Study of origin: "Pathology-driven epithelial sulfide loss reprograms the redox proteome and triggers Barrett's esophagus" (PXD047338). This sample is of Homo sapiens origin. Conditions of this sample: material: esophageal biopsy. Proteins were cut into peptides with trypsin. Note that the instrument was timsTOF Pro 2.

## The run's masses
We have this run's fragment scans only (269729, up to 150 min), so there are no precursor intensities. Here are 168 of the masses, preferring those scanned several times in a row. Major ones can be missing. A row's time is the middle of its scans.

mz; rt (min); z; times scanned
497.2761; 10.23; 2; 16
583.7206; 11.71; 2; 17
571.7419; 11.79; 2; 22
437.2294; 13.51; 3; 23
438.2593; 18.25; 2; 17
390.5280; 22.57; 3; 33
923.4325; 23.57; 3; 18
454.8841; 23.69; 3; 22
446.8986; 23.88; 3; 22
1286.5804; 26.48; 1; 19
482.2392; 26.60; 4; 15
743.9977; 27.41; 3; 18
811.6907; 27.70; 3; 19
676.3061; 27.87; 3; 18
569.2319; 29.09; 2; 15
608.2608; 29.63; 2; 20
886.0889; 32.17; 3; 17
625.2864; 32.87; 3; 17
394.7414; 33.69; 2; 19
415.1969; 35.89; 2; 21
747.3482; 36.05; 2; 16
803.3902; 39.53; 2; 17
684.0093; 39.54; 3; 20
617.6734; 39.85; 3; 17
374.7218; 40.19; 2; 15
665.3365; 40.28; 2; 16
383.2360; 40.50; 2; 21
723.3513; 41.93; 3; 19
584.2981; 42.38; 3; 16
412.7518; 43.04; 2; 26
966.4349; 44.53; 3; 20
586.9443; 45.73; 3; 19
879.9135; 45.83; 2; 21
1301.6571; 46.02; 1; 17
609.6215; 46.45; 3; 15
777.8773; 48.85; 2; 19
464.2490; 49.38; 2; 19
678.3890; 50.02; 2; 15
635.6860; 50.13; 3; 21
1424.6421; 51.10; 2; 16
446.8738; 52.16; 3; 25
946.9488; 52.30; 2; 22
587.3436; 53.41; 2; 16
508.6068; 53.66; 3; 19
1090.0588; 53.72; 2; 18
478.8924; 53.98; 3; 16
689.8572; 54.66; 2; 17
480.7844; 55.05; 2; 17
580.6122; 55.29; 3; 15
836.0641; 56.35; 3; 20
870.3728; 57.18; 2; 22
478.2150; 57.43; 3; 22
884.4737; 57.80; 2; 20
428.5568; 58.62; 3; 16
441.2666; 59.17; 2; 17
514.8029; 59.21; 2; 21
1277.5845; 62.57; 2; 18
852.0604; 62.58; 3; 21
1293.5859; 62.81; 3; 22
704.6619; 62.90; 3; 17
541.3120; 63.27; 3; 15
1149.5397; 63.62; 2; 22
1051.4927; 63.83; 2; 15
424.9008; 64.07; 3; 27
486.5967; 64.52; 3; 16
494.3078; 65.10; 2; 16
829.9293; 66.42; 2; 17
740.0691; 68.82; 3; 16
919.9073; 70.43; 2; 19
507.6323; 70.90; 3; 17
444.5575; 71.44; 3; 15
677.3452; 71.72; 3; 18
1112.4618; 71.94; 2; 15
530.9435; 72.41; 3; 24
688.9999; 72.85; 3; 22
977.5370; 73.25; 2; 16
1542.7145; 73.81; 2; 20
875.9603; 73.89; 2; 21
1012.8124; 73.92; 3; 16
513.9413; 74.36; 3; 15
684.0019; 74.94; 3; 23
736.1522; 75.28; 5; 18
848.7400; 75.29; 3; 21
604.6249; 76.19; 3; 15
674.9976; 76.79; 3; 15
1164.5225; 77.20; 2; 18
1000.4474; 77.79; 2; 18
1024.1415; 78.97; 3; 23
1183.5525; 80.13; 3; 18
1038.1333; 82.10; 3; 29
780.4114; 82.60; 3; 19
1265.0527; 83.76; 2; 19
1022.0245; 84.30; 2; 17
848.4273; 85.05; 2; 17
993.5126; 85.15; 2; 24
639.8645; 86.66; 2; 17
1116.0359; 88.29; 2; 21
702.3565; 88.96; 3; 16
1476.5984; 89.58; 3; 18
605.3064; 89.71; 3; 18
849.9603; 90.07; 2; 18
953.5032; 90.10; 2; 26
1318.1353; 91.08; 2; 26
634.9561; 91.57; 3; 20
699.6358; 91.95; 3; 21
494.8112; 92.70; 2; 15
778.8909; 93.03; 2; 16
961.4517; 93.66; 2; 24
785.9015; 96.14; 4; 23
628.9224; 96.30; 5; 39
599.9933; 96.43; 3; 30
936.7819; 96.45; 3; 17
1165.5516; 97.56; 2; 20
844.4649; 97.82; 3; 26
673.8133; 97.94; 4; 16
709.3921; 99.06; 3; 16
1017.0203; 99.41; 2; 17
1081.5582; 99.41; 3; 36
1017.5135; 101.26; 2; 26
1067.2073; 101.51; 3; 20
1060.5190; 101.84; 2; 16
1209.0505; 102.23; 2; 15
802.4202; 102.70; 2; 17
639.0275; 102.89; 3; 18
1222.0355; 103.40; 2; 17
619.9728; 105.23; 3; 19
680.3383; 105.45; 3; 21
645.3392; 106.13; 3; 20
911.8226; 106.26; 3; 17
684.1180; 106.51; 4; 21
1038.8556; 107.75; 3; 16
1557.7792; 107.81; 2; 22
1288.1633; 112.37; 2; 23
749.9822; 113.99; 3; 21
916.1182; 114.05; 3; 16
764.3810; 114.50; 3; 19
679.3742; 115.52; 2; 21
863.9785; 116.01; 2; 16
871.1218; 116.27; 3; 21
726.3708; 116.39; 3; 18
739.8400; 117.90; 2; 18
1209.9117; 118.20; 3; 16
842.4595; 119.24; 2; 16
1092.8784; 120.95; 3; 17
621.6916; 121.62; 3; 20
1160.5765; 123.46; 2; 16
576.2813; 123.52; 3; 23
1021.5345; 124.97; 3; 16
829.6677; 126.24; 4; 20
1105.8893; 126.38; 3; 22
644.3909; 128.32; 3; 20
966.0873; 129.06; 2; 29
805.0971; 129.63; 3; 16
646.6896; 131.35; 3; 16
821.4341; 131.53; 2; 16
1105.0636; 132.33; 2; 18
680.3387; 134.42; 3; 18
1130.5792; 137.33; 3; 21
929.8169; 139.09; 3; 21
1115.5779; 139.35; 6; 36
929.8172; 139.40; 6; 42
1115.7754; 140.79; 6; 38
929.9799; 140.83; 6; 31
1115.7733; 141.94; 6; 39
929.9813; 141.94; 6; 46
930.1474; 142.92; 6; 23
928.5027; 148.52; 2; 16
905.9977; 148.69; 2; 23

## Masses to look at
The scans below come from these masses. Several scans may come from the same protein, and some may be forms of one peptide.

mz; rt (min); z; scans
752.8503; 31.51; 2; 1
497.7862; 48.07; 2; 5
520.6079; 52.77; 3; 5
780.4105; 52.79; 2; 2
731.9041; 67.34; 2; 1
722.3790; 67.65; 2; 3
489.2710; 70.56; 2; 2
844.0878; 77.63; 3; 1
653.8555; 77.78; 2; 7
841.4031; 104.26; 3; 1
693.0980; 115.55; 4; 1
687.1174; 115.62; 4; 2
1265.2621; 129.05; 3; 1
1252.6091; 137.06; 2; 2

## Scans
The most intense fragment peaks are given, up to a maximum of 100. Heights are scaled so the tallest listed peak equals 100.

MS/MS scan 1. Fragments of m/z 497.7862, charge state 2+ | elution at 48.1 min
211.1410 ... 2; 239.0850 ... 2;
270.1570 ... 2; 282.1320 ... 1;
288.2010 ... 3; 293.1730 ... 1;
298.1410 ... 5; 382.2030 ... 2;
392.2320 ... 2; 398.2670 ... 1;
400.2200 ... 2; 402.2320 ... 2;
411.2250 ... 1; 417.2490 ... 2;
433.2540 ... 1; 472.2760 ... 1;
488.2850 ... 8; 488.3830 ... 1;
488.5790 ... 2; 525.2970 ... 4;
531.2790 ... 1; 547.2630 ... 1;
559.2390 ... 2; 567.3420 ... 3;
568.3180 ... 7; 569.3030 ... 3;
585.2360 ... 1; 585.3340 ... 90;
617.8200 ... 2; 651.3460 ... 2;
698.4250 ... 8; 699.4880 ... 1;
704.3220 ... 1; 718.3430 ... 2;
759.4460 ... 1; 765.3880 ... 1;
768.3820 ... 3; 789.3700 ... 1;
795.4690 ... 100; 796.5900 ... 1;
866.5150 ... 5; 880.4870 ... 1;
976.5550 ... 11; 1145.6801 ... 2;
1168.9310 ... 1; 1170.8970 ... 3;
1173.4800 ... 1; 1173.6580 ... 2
Fragment matches:
288.2010 → y(2)+ +LR
417.2490 → y(3)+ +E
488.2850 → y(4)+ +A
585.3340 → y(5)+ +P
293.1730 → y(5)++
698.4250 → y(6)+ +I
795.4690 → y(7)+ +P
866.5150 → y(8)+ +A
400.2200 → y(3)-NH3+
568.3180 → y(5)-NH3+
392.2320 → b(4)-H2O+
298.1410 → internal PAE
411.2250 → internal IPAE
Sequence: QAPIPAELR
Certainty: high
From: Chloride intracellular channel protein 3 (CLIC3, O95833)

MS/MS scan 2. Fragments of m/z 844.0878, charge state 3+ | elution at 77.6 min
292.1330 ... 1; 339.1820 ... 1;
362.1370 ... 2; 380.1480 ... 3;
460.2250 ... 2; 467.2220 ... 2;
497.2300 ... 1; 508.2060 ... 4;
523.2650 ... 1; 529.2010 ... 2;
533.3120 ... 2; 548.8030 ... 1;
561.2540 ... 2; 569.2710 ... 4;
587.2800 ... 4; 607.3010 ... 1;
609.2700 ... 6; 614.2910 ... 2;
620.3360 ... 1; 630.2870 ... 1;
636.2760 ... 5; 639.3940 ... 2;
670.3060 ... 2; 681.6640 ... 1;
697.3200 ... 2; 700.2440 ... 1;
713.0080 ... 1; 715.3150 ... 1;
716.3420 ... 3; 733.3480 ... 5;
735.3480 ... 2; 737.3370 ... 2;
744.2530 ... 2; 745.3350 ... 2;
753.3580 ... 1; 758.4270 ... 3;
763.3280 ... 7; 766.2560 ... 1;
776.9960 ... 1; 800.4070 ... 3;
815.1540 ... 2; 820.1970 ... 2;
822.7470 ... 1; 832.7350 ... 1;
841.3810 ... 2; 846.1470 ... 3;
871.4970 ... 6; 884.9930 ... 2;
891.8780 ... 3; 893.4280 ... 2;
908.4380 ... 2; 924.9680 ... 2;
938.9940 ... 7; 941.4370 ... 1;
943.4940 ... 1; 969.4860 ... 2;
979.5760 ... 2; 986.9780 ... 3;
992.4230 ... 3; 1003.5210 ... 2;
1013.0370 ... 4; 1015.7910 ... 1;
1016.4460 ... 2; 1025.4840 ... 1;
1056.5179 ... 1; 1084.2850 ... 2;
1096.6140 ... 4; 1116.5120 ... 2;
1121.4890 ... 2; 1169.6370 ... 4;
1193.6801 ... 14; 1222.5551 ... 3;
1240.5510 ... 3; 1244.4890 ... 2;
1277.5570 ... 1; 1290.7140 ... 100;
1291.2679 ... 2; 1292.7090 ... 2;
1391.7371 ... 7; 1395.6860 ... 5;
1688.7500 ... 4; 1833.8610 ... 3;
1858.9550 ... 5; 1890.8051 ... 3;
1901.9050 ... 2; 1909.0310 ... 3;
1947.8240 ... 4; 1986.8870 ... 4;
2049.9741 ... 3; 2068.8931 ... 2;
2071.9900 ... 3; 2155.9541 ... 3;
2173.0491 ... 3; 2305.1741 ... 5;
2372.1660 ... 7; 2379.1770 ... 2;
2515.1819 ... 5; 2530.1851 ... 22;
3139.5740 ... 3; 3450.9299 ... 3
Fragment matches: nothing assigned
Sequence: no reliable match

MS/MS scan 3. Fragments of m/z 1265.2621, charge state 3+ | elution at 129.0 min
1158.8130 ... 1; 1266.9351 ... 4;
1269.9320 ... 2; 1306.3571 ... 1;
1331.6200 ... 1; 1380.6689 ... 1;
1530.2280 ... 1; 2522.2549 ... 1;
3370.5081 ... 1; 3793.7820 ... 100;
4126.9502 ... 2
Fragment matches:
1380.6689 → y(25)++
1530.2280 → y(28)++ +AEV
3793.7820 → precursor+
Sequence: NPVNYFAEVEQIAFDPSNM[Oxidation]PPGIEASPDKM[Oxidation]LQGR
Certainty: low
From: Catalase (CAT, P04040), if the peptide is right

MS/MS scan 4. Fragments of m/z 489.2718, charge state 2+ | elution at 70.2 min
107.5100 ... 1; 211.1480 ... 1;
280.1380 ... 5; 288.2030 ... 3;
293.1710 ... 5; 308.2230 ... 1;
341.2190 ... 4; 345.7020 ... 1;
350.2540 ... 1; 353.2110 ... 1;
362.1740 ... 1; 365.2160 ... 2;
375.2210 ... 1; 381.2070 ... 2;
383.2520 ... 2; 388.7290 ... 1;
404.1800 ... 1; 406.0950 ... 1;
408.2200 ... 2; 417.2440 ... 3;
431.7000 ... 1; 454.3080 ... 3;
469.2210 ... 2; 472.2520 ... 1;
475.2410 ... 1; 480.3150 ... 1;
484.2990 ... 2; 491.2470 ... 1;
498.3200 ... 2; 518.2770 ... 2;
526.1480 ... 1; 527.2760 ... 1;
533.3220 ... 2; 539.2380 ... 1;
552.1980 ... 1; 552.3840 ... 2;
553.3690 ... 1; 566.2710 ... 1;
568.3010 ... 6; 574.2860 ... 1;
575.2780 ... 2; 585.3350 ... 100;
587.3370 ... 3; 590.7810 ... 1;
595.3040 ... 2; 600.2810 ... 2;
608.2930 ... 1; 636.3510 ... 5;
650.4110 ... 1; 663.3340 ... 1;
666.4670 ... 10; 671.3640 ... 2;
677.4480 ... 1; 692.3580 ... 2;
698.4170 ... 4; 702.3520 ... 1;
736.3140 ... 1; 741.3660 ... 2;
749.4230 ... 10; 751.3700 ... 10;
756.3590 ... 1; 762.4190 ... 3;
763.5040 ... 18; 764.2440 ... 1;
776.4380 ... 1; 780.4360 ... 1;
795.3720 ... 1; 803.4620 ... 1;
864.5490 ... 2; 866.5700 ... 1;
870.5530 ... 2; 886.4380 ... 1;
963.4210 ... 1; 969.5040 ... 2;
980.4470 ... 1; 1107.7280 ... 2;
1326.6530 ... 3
Against scan 1, the neutral mass is about 17.03 Da lighter. The peaks in common include that scan's y(2)+, y(3)+, y(5)+, y(5)++ and y(6)+.
Fragment matches:
288.2030 → y(2)+ +LR
417.2440 → y(3)+ +E
585.3350 → y(5)+ +PA
293.1710 → y(5)++
698.4170 → y(6)+ +I
472.2520 → b(5)-H2O+
Sequence: [Gln->pyro-Glu]-QAPIPAELR
Certainty: fairly high
From: Chloride intracellular channel protein 3 (CLIC3, O95833)

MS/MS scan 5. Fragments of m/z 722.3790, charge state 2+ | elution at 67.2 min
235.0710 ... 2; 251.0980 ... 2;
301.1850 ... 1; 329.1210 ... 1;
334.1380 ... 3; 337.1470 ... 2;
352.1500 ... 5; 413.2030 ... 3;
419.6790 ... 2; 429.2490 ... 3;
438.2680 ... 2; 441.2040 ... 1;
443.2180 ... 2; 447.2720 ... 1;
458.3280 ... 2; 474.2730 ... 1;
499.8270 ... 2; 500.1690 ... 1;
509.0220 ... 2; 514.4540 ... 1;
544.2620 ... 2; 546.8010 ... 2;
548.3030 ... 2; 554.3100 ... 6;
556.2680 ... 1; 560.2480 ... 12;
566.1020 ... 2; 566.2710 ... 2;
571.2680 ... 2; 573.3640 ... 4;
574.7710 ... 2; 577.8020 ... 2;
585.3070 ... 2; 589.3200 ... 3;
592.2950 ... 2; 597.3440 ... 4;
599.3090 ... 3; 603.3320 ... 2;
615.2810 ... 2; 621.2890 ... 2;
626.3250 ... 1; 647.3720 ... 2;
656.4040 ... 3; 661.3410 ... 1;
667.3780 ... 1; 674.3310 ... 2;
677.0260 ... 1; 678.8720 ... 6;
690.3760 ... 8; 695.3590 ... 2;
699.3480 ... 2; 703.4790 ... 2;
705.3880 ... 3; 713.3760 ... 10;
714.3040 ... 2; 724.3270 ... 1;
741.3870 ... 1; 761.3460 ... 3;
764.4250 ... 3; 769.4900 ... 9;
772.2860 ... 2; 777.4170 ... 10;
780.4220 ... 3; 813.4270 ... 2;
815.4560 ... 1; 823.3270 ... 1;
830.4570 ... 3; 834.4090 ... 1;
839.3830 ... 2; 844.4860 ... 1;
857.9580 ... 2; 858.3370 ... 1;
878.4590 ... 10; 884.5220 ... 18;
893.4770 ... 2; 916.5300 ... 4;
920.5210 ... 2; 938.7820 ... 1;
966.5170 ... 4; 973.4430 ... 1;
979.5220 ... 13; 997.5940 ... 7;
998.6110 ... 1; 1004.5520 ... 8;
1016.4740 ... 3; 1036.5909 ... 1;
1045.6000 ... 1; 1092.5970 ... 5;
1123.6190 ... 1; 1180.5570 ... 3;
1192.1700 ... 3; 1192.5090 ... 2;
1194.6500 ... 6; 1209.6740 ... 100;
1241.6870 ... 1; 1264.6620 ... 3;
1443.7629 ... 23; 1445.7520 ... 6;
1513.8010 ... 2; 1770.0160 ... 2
Fragment matches:
458.3280 → y(4)+
573.3640 → y(5)+ +D
777.4170 → y(7)+ +GM[Oxidation]
878.4590 → y(8)+ +T
979.5220 → y(9)+ +T
1092.5970 → y(10)+ +L
546.8010 → y(10)++
251.0980 → b(2)+ +SY
352.1500 → b(3)+ +T
566.2710 → b(5)+ +LT
334.1380 → b(3)-H2O+
1180.5570 → b(11)-H2O+
690.3760 → precursor-CH4SO++
713.3760 → precursor-H2O++
Sequence: SYTLTTGM[Oxidation]DLVVK
Certainty: high
From: Intraflagellar transport protein 27 homolog (IFT27, Q9BW83)

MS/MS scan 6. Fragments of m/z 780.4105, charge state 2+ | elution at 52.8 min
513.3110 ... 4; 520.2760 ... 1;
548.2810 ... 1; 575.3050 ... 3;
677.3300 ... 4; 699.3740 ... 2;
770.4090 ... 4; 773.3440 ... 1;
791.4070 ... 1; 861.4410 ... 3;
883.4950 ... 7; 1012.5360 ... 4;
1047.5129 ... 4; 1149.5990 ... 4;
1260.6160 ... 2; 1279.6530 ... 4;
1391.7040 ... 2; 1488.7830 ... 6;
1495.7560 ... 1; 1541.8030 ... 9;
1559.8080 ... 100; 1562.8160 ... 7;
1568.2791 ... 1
Fragment matches:
513.3110 → y(4)+
699.3740 → y(6)+ +GE
770.4090 → y(7)+ +A
883.4950 → y(8)+ +L
1012.5360 → y(9)+ +E
1149.5990 → y(10)+ +H
575.3050 → y(10)++
1391.7040 → y(12)+ +LE
1488.7830 → y(13)+ +P
548.2810 → b(5)+
677.3300 → b(6)+ +E
861.4410 → b(8)+ +LA
1047.5129 → b(10)+ +GE
1260.6160 → y(11)-H2O+
1559.8080 → precursor+
Sequence: APLEHELAGEPQLR
Certainty: high
From: Chloride intracellular channel protein 3 (CLIC3, O95833)

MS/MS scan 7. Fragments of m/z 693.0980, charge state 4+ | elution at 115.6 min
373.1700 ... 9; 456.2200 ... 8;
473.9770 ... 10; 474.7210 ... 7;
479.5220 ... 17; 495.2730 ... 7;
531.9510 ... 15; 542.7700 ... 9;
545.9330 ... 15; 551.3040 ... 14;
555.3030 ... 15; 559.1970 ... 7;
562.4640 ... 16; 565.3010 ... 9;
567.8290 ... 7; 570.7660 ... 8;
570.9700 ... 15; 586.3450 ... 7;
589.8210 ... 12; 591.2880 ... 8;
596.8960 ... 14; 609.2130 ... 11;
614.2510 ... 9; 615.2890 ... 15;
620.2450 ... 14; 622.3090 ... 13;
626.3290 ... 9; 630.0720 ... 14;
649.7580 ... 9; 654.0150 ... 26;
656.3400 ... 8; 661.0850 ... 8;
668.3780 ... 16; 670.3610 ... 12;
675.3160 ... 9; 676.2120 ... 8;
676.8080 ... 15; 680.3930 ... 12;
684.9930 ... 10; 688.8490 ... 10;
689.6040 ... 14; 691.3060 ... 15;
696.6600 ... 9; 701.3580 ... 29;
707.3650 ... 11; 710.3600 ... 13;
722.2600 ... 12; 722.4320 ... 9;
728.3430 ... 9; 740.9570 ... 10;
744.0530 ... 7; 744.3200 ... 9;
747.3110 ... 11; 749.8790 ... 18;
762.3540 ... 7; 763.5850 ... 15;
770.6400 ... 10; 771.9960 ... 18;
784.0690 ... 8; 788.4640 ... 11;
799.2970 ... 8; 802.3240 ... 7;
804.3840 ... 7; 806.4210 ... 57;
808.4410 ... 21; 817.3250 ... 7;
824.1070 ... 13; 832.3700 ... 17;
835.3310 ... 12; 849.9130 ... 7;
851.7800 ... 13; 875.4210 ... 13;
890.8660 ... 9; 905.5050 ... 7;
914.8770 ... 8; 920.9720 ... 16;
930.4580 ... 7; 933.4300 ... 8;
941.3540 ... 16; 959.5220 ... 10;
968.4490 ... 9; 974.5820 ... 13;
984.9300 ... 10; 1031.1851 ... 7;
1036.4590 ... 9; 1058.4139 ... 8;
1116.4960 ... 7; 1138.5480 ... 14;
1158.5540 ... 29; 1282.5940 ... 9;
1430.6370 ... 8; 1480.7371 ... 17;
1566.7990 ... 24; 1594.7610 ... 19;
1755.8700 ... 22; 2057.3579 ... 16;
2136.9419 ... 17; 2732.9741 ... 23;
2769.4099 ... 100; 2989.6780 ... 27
Fragment matches:
559.1970 → y(5)+
722.2600 → y(6)+ +Y
835.3310 → y(7)+ +L
474.7210 → y(8)++ +L
1158.5540 → y(10)+ +PI
701.3580 → y(19)+++
456.2200 → b(4)+
668.3780 → b(6)+ +VL
565.3010 → b(10)++
749.8790 → b(14)++
806.4210 → b(15)++ +L
784.0690 → b(21)+++
817.3250 → y(7)-H2O+
920.9720 → y(17)-H2O++
1480.7371 → b(14)-H2O+
959.5220 → b(18)-NH3++
688.8490 → precursor-NH3++++
2769.4099 → precursor+
Sequence: RSPDVLKDFAPGSQLPILLYDSDAK and an aluminium ion in place of three protons (+23.958 Da), position not fixed by the fragments
Certainty: low
From: Chloride intracellular channel protein 3 (CLIC3, O95833), if the peptide is right

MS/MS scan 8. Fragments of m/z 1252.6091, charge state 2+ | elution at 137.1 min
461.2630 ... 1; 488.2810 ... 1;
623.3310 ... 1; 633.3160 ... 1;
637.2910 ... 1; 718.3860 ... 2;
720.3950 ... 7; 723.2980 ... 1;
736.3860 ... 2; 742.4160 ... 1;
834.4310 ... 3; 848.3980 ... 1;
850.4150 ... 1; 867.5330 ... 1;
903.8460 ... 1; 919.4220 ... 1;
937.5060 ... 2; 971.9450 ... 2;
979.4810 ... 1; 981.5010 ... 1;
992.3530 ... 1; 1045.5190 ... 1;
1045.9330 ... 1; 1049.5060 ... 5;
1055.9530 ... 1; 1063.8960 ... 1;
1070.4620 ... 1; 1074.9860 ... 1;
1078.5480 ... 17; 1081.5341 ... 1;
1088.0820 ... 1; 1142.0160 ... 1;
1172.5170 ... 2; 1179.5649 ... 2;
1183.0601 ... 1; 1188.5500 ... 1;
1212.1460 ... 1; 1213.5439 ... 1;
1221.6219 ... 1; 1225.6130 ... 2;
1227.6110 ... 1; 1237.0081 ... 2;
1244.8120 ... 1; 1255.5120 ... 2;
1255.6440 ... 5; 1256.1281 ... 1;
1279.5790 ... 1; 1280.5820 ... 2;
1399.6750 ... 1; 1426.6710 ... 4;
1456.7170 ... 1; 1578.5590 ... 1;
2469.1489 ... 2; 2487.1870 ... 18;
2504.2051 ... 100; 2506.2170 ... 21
Fragment matches:
623.3310 → y(5)+
720.3950 → y(6)+ +P
834.4310 → y(7)+ +N
981.5010 → y(8)+ +F
1078.5480 → y(9)+ +P
1225.6130 → y(10)+ +F
850.4150 → b(7)+
1049.5060 → b(9)+ +QA
1279.5790 → b(11)+ +ET
1426.6710 → b(12)+ +F
2504.2051 → precursor+
1280.5820 → b(11)+ iso1
Sequence: IQVM[Oxidation]TFNQAETFPFNPFDLTK
Certainty: fairly high
From: Catalase (CAT, P04040)

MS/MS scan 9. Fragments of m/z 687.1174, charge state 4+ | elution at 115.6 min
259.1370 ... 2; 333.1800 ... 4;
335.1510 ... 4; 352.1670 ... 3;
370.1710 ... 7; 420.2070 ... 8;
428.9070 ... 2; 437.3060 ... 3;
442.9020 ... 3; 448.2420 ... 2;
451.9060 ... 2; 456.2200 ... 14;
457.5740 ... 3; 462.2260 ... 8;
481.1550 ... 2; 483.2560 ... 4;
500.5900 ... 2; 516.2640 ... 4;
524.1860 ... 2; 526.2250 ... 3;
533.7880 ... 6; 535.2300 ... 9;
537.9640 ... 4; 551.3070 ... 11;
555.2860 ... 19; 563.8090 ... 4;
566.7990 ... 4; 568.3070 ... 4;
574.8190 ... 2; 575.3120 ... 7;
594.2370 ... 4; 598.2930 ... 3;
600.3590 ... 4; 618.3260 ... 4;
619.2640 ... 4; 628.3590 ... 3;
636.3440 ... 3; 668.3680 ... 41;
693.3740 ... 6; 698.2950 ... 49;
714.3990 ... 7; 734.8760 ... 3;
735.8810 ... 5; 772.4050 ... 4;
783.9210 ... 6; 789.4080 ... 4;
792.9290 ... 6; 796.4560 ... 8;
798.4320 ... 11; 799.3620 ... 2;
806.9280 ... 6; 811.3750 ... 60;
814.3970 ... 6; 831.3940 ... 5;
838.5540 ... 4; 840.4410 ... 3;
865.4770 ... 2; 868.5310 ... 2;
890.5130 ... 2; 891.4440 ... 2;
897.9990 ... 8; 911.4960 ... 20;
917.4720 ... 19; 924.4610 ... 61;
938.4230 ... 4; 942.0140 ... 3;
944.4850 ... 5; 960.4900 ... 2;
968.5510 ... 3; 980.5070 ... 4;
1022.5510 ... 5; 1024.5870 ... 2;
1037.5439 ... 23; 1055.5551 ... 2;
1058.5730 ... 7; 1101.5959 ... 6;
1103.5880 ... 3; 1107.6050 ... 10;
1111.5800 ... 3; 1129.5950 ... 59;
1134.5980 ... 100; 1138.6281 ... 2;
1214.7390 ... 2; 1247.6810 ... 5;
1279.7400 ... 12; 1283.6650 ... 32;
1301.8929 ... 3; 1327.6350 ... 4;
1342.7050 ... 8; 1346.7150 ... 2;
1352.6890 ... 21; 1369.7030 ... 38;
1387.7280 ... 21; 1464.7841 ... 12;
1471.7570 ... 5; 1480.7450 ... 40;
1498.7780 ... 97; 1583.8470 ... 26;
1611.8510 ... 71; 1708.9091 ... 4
Fragment matches:
333.1800 → y(3)+ +DAK
420.2070 → y(4)+ +S
535.2300 → y(5)+ +D
698.2950 → y(6)+ +Y
811.3750 → y(7)+ +L
924.4610 → y(8)+ +L
1037.5439 → y(9)+ +I
1134.5980 → y(10)+ +P
1247.6810 → y(11)+ +L
693.3740 → y(19)+++
456.2200 → b(4)+
555.2860 → b(5)+ +V
668.3680 → b(6)+ +L
796.4560 → b(7)+ +K
911.4960 → b(8)+ +D
1058.5730 → b(9)+ +F
1129.5950 → b(10)+ +A
1283.6650 → b(12)+ +PG
457.5740 → b(13)+++ +S
1498.7780 → b(14)+ +Q
1611.8510 → b(15)+ +L
537.9640 → b(15)+++
1708.9091 → b(16)+ +P
1024.5870 → b(19)++ +ILL
1111.5800 → b(10)-H2O+
1352.6890 → b(13)-H2O+
1480.7450 → b(14)-H2O+
1101.5959 → a(10)+
1583.8470 → a(15)+
370.1710 → internal PGSQ
481.1550 → internal YDSD
483.2560 → internal PGSQL
Sequence: RSPDVLKDFAPGSQLPILLYDSDAK
Certainty: high
From: Chloride intracellular channel protein 3 (CLIC3, O95833)

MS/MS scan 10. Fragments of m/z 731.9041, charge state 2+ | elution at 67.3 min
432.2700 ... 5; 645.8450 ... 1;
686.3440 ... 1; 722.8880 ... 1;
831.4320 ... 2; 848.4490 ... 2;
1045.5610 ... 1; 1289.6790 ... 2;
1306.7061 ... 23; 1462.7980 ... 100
Fragment matches:
432.2700 → y(3)+ +TRR
848.4490 → y(7)+
1306.7061 → y(11)+
831.4320 → y(7)-NH3+
1045.5610 → y(9)-NH3+
1289.6790 → y(11)-NH3+
722.8880 → precursor-H2O++
1462.7980 → precursor+
Sequence: GVPFTLTTVDTRR
Certainty: fairly high
From: Chloride intracellular channel protein 3 (CLIC3, O95833)

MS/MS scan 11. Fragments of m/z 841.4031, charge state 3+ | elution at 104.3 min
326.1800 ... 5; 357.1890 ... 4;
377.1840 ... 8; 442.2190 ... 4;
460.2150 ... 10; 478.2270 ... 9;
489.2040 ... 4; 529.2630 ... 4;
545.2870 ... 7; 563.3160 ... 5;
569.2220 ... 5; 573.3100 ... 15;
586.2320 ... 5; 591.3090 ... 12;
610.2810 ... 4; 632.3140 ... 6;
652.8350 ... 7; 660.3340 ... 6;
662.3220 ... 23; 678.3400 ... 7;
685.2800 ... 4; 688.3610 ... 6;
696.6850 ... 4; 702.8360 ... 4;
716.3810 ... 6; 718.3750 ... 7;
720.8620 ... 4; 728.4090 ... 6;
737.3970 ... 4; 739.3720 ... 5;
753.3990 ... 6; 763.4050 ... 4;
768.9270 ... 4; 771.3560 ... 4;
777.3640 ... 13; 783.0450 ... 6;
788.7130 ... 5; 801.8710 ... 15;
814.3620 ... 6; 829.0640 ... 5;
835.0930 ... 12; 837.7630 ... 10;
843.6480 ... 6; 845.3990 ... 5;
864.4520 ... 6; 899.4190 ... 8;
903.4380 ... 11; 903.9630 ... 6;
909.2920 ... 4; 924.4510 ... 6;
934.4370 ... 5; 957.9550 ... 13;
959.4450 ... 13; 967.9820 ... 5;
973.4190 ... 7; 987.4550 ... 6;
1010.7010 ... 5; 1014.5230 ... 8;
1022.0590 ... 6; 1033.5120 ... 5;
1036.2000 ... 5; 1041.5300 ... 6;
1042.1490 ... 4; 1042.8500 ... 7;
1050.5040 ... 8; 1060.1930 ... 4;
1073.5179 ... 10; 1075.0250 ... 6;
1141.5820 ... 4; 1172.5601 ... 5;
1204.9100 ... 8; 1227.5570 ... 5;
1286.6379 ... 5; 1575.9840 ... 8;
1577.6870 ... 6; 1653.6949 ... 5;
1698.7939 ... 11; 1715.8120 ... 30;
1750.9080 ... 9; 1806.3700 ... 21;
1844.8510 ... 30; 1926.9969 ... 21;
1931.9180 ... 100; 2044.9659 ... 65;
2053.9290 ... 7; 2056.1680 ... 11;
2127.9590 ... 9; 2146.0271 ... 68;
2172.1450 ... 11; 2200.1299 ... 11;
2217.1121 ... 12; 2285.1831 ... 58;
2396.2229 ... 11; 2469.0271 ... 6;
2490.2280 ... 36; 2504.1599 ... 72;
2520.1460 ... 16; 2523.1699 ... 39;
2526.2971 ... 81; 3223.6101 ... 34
Fragment matches: nothing assigned
Sequence: unknown

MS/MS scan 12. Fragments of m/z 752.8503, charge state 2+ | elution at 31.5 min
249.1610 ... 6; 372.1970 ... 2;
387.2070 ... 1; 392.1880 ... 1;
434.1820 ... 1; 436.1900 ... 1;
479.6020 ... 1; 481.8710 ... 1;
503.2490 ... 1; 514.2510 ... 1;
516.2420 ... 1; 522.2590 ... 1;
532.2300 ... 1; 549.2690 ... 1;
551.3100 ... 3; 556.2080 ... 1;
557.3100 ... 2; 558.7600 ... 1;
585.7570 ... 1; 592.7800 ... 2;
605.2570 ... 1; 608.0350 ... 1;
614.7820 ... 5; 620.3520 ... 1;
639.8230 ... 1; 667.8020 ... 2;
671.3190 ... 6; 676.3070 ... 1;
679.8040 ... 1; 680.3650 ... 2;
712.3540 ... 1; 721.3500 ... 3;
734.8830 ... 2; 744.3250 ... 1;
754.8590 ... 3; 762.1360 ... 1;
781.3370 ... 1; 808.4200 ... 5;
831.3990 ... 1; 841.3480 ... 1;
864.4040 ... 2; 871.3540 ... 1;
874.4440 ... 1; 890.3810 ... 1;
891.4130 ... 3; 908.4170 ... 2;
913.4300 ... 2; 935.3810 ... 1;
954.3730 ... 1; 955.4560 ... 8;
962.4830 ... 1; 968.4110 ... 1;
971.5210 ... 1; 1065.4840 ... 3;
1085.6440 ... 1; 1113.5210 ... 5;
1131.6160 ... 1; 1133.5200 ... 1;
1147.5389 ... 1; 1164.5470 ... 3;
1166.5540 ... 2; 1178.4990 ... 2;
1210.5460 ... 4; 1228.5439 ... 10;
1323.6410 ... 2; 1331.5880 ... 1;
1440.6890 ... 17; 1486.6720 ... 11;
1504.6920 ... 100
Fragment matches:
551.3100 → y(4)+
680.3650 → y(5)+ +E
808.4200 → y(6)+ +Q
955.4560 → y(7)+ +M[Oxidation]
1113.5210 → y(9)+ +SA
1228.5439 → y(10)+ +D
614.7820 → y(10)++
671.3190 → y(11)++ +L
392.1880 → b(3)+ +YLD
954.3730 → b(8)+
679.8040 → b(11)++ +KEF
1164.5470 → y(10)-CH4SO+
1210.5460 → y(10)-H2O+
1323.6410 → y(11)-H2O+
532.2300 → b(5)-H2O+
249.1610 → a(2)+
744.3250 → precursor-NH3++
1504.6920 → precursor+
Sequence: YLDSAM[Oxidation]QEKEFK
Certainty: high
From: Chloride intracellular channel protein 3 (CLIC3, O95833)

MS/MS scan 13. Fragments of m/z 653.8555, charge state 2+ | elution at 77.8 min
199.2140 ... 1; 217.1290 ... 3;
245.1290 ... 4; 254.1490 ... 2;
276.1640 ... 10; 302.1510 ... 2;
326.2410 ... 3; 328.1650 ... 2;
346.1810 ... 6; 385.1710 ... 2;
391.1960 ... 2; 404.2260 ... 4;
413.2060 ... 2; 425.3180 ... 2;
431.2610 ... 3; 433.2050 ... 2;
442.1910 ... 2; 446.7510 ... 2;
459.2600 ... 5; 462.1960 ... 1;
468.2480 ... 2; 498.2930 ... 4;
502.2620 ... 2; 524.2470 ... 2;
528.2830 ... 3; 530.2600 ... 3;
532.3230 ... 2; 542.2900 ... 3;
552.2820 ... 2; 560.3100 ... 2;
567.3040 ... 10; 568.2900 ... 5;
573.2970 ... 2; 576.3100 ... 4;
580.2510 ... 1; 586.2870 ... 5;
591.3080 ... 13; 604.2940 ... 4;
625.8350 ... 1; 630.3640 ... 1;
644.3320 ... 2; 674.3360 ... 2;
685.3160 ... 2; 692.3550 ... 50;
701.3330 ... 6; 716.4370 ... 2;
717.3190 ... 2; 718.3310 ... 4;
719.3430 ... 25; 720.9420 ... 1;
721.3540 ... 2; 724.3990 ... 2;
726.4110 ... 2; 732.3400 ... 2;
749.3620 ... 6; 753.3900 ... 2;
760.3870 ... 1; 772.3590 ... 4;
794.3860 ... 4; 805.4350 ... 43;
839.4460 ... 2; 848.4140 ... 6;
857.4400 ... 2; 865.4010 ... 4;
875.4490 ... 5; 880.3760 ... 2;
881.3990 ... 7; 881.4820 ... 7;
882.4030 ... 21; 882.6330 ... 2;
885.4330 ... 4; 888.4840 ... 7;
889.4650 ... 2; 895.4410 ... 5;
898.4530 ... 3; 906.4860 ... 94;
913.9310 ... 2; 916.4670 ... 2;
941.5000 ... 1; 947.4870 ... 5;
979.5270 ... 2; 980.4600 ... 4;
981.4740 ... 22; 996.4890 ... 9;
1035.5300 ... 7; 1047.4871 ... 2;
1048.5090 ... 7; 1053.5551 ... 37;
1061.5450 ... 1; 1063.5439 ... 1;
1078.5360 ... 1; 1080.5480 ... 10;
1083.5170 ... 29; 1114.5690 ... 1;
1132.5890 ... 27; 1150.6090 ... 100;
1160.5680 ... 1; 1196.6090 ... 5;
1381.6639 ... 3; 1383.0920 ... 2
Fragment matches:
276.1640 → y(2)+ +TR
391.1960 → y(3)+ +D
591.3080 → y(5)+ +TV
692.3550 → y(6)+ +T
805.4350 → y(7)+ +L
906.4860 → y(8)+ +T
1053.5551 → y(9)+ +F
1150.6090 → y(10)+ +P
254.1490 → b(3)+ +GVP
502.2620 → b(5)+ +FT
1132.5890 → b(11)+
573.2970 → y(5)-H2O+
674.3360 → y(6)-H2O+
888.4840 → y(8)-H2O+
889.4650 → y(8)-NH3+
1035.5300 → y(9)-H2O+
1114.5690 → b(11)-H2O+
245.1290 → internal PF
459.2600 → internal PFTL
560.3100 → internal PFTLT
Sequence: GVPFTLTTVDTR
Certainty: high
From: Chloride intracellular channel protein 3 (CLIC3, O95833)

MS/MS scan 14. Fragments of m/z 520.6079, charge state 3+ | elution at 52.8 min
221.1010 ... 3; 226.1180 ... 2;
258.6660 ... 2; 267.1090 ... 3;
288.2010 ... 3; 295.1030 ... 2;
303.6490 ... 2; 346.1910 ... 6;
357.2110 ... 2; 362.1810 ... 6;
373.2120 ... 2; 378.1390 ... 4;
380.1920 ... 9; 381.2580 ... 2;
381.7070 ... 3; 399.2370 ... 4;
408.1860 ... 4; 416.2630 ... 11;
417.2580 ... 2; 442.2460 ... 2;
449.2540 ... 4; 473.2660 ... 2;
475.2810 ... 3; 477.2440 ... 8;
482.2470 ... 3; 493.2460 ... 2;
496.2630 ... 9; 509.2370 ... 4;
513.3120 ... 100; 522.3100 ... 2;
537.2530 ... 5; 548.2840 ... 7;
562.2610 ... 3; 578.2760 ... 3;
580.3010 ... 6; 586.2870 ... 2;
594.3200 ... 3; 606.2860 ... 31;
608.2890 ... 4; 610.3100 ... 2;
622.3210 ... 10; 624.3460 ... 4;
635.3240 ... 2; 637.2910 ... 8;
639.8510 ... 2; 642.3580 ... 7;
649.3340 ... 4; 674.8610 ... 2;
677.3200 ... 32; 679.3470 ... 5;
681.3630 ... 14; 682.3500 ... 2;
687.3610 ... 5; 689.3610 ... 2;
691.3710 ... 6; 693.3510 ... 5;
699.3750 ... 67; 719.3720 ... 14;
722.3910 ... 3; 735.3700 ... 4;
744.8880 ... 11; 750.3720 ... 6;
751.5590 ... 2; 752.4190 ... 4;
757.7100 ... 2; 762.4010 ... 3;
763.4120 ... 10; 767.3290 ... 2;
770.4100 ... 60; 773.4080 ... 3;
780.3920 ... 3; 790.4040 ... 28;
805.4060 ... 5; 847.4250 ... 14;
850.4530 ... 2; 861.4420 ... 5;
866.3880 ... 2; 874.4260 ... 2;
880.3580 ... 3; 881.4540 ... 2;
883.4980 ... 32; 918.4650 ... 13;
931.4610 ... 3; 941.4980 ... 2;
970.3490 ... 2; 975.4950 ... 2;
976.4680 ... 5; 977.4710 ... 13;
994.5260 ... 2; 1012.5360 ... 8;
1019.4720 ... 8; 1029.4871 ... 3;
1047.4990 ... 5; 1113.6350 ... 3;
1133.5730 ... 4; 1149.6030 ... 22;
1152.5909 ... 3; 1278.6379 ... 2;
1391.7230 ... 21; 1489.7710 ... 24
The same neutral mass as scan 6, at another charge and at about the same time. Shared peaks include that scan's b(10)+, y(4)+, y(6)+, y(7)+, y(8)+, y(9)+, y(10)+ and y(12)+.
Fragment matches:
288.2010 → y(2)+ +LR
416.2630 → y(3)+ +Q
513.3120 → y(4)+ +P
642.3580 → y(5)+ +E
699.3750 → y(6)+ +G
770.4100 → y(7)+ +A
883.4980 → y(8)+ +L
442.2460 → y(8)++
1012.5360 → y(9)+ +E
1149.6030 → y(10)+ +H
1278.6379 → y(11)+ +E
1391.7230 → y(12)+ +L
744.8880 → y(13)++ +P
548.2840 → b(5)+
677.3200 → b(6)+ +E
790.4040 → b(7)+ +L
861.4420 → b(8)+ +A
918.4650 → b(9)+ +G
1047.4990 → b(10)+ +E
693.3510 → b(13)++ +PQL
399.2370 → y(3)-NH3+
624.3460 → y(5)-H2O+
681.3630 → y(6)-H2O+
682.3500 → y(6)-NH3+
994.5260 → y(9)-H2O+
687.3610 → y(12)-H2O++
1029.4871 → b(10)-H2O+
226.1180 → internal PQ
267.1090 → internal EH
362.1810 → internal LEH-H2O
380.1920 → internal LEH
477.2440 → internal PLEH
606.2860 → internal PLEHE
719.3720 → internal PLEHEL
Sequence: APLEHELAGEPQLR
Certainty: high
From: Chloride intracellular channel protein 3 (CLIC3, O95833)

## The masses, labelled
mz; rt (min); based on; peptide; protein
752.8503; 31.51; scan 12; YLDSAM[Oxidation]QEKEFK; CLIC3
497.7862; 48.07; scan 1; QAPIPAELR; CLIC3
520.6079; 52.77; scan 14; APLEHELAGEPQLR; CLIC3
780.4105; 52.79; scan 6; APLEHELAGEPQLR; CLIC3
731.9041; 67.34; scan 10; GVPFTLTTVDTRR; CLIC3
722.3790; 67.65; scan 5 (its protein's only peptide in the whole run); SYTLTTGM[Oxidation]DLVVK; IFT27 (rests on one peptide)
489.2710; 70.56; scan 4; [Gln->pyro-Glu]-QAPIPAELR; CLIC3
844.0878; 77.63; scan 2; not assigned; -
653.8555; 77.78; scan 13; GVPFTLTTVDTR; CLIC3
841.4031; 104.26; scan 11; not assigned; -
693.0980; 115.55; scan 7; RSPDVLKDFAPGSQLPILLYDSDAK + an aluminium ion in place of three protons (+23.958 Da) (site open) (only a guess); CLIC3, if the peptide is right
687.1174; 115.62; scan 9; RSPDVLKDFAPGSQLPILLYDSDAK; CLIC3
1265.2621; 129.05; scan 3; NPVNYFAEVEQIAFDPSNM[Oxidation]PPGIEASPDKM[Oxidation]LQGR (uncertain); CAT, if the peptide is right
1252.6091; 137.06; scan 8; IQVM[Oxidation]TFNQAETFPFNPFDLTK; CAT

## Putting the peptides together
- Scans 1, 4, 6, 9, 10, 12, 13 and 14: 6 peptides of Chloride intracellular channel protein 3 (CLIC3, O95833). These scans cover residues 36-72, 144-157, 192-200 and 205-216 of its 236 residues. Scan 7 may belong here too.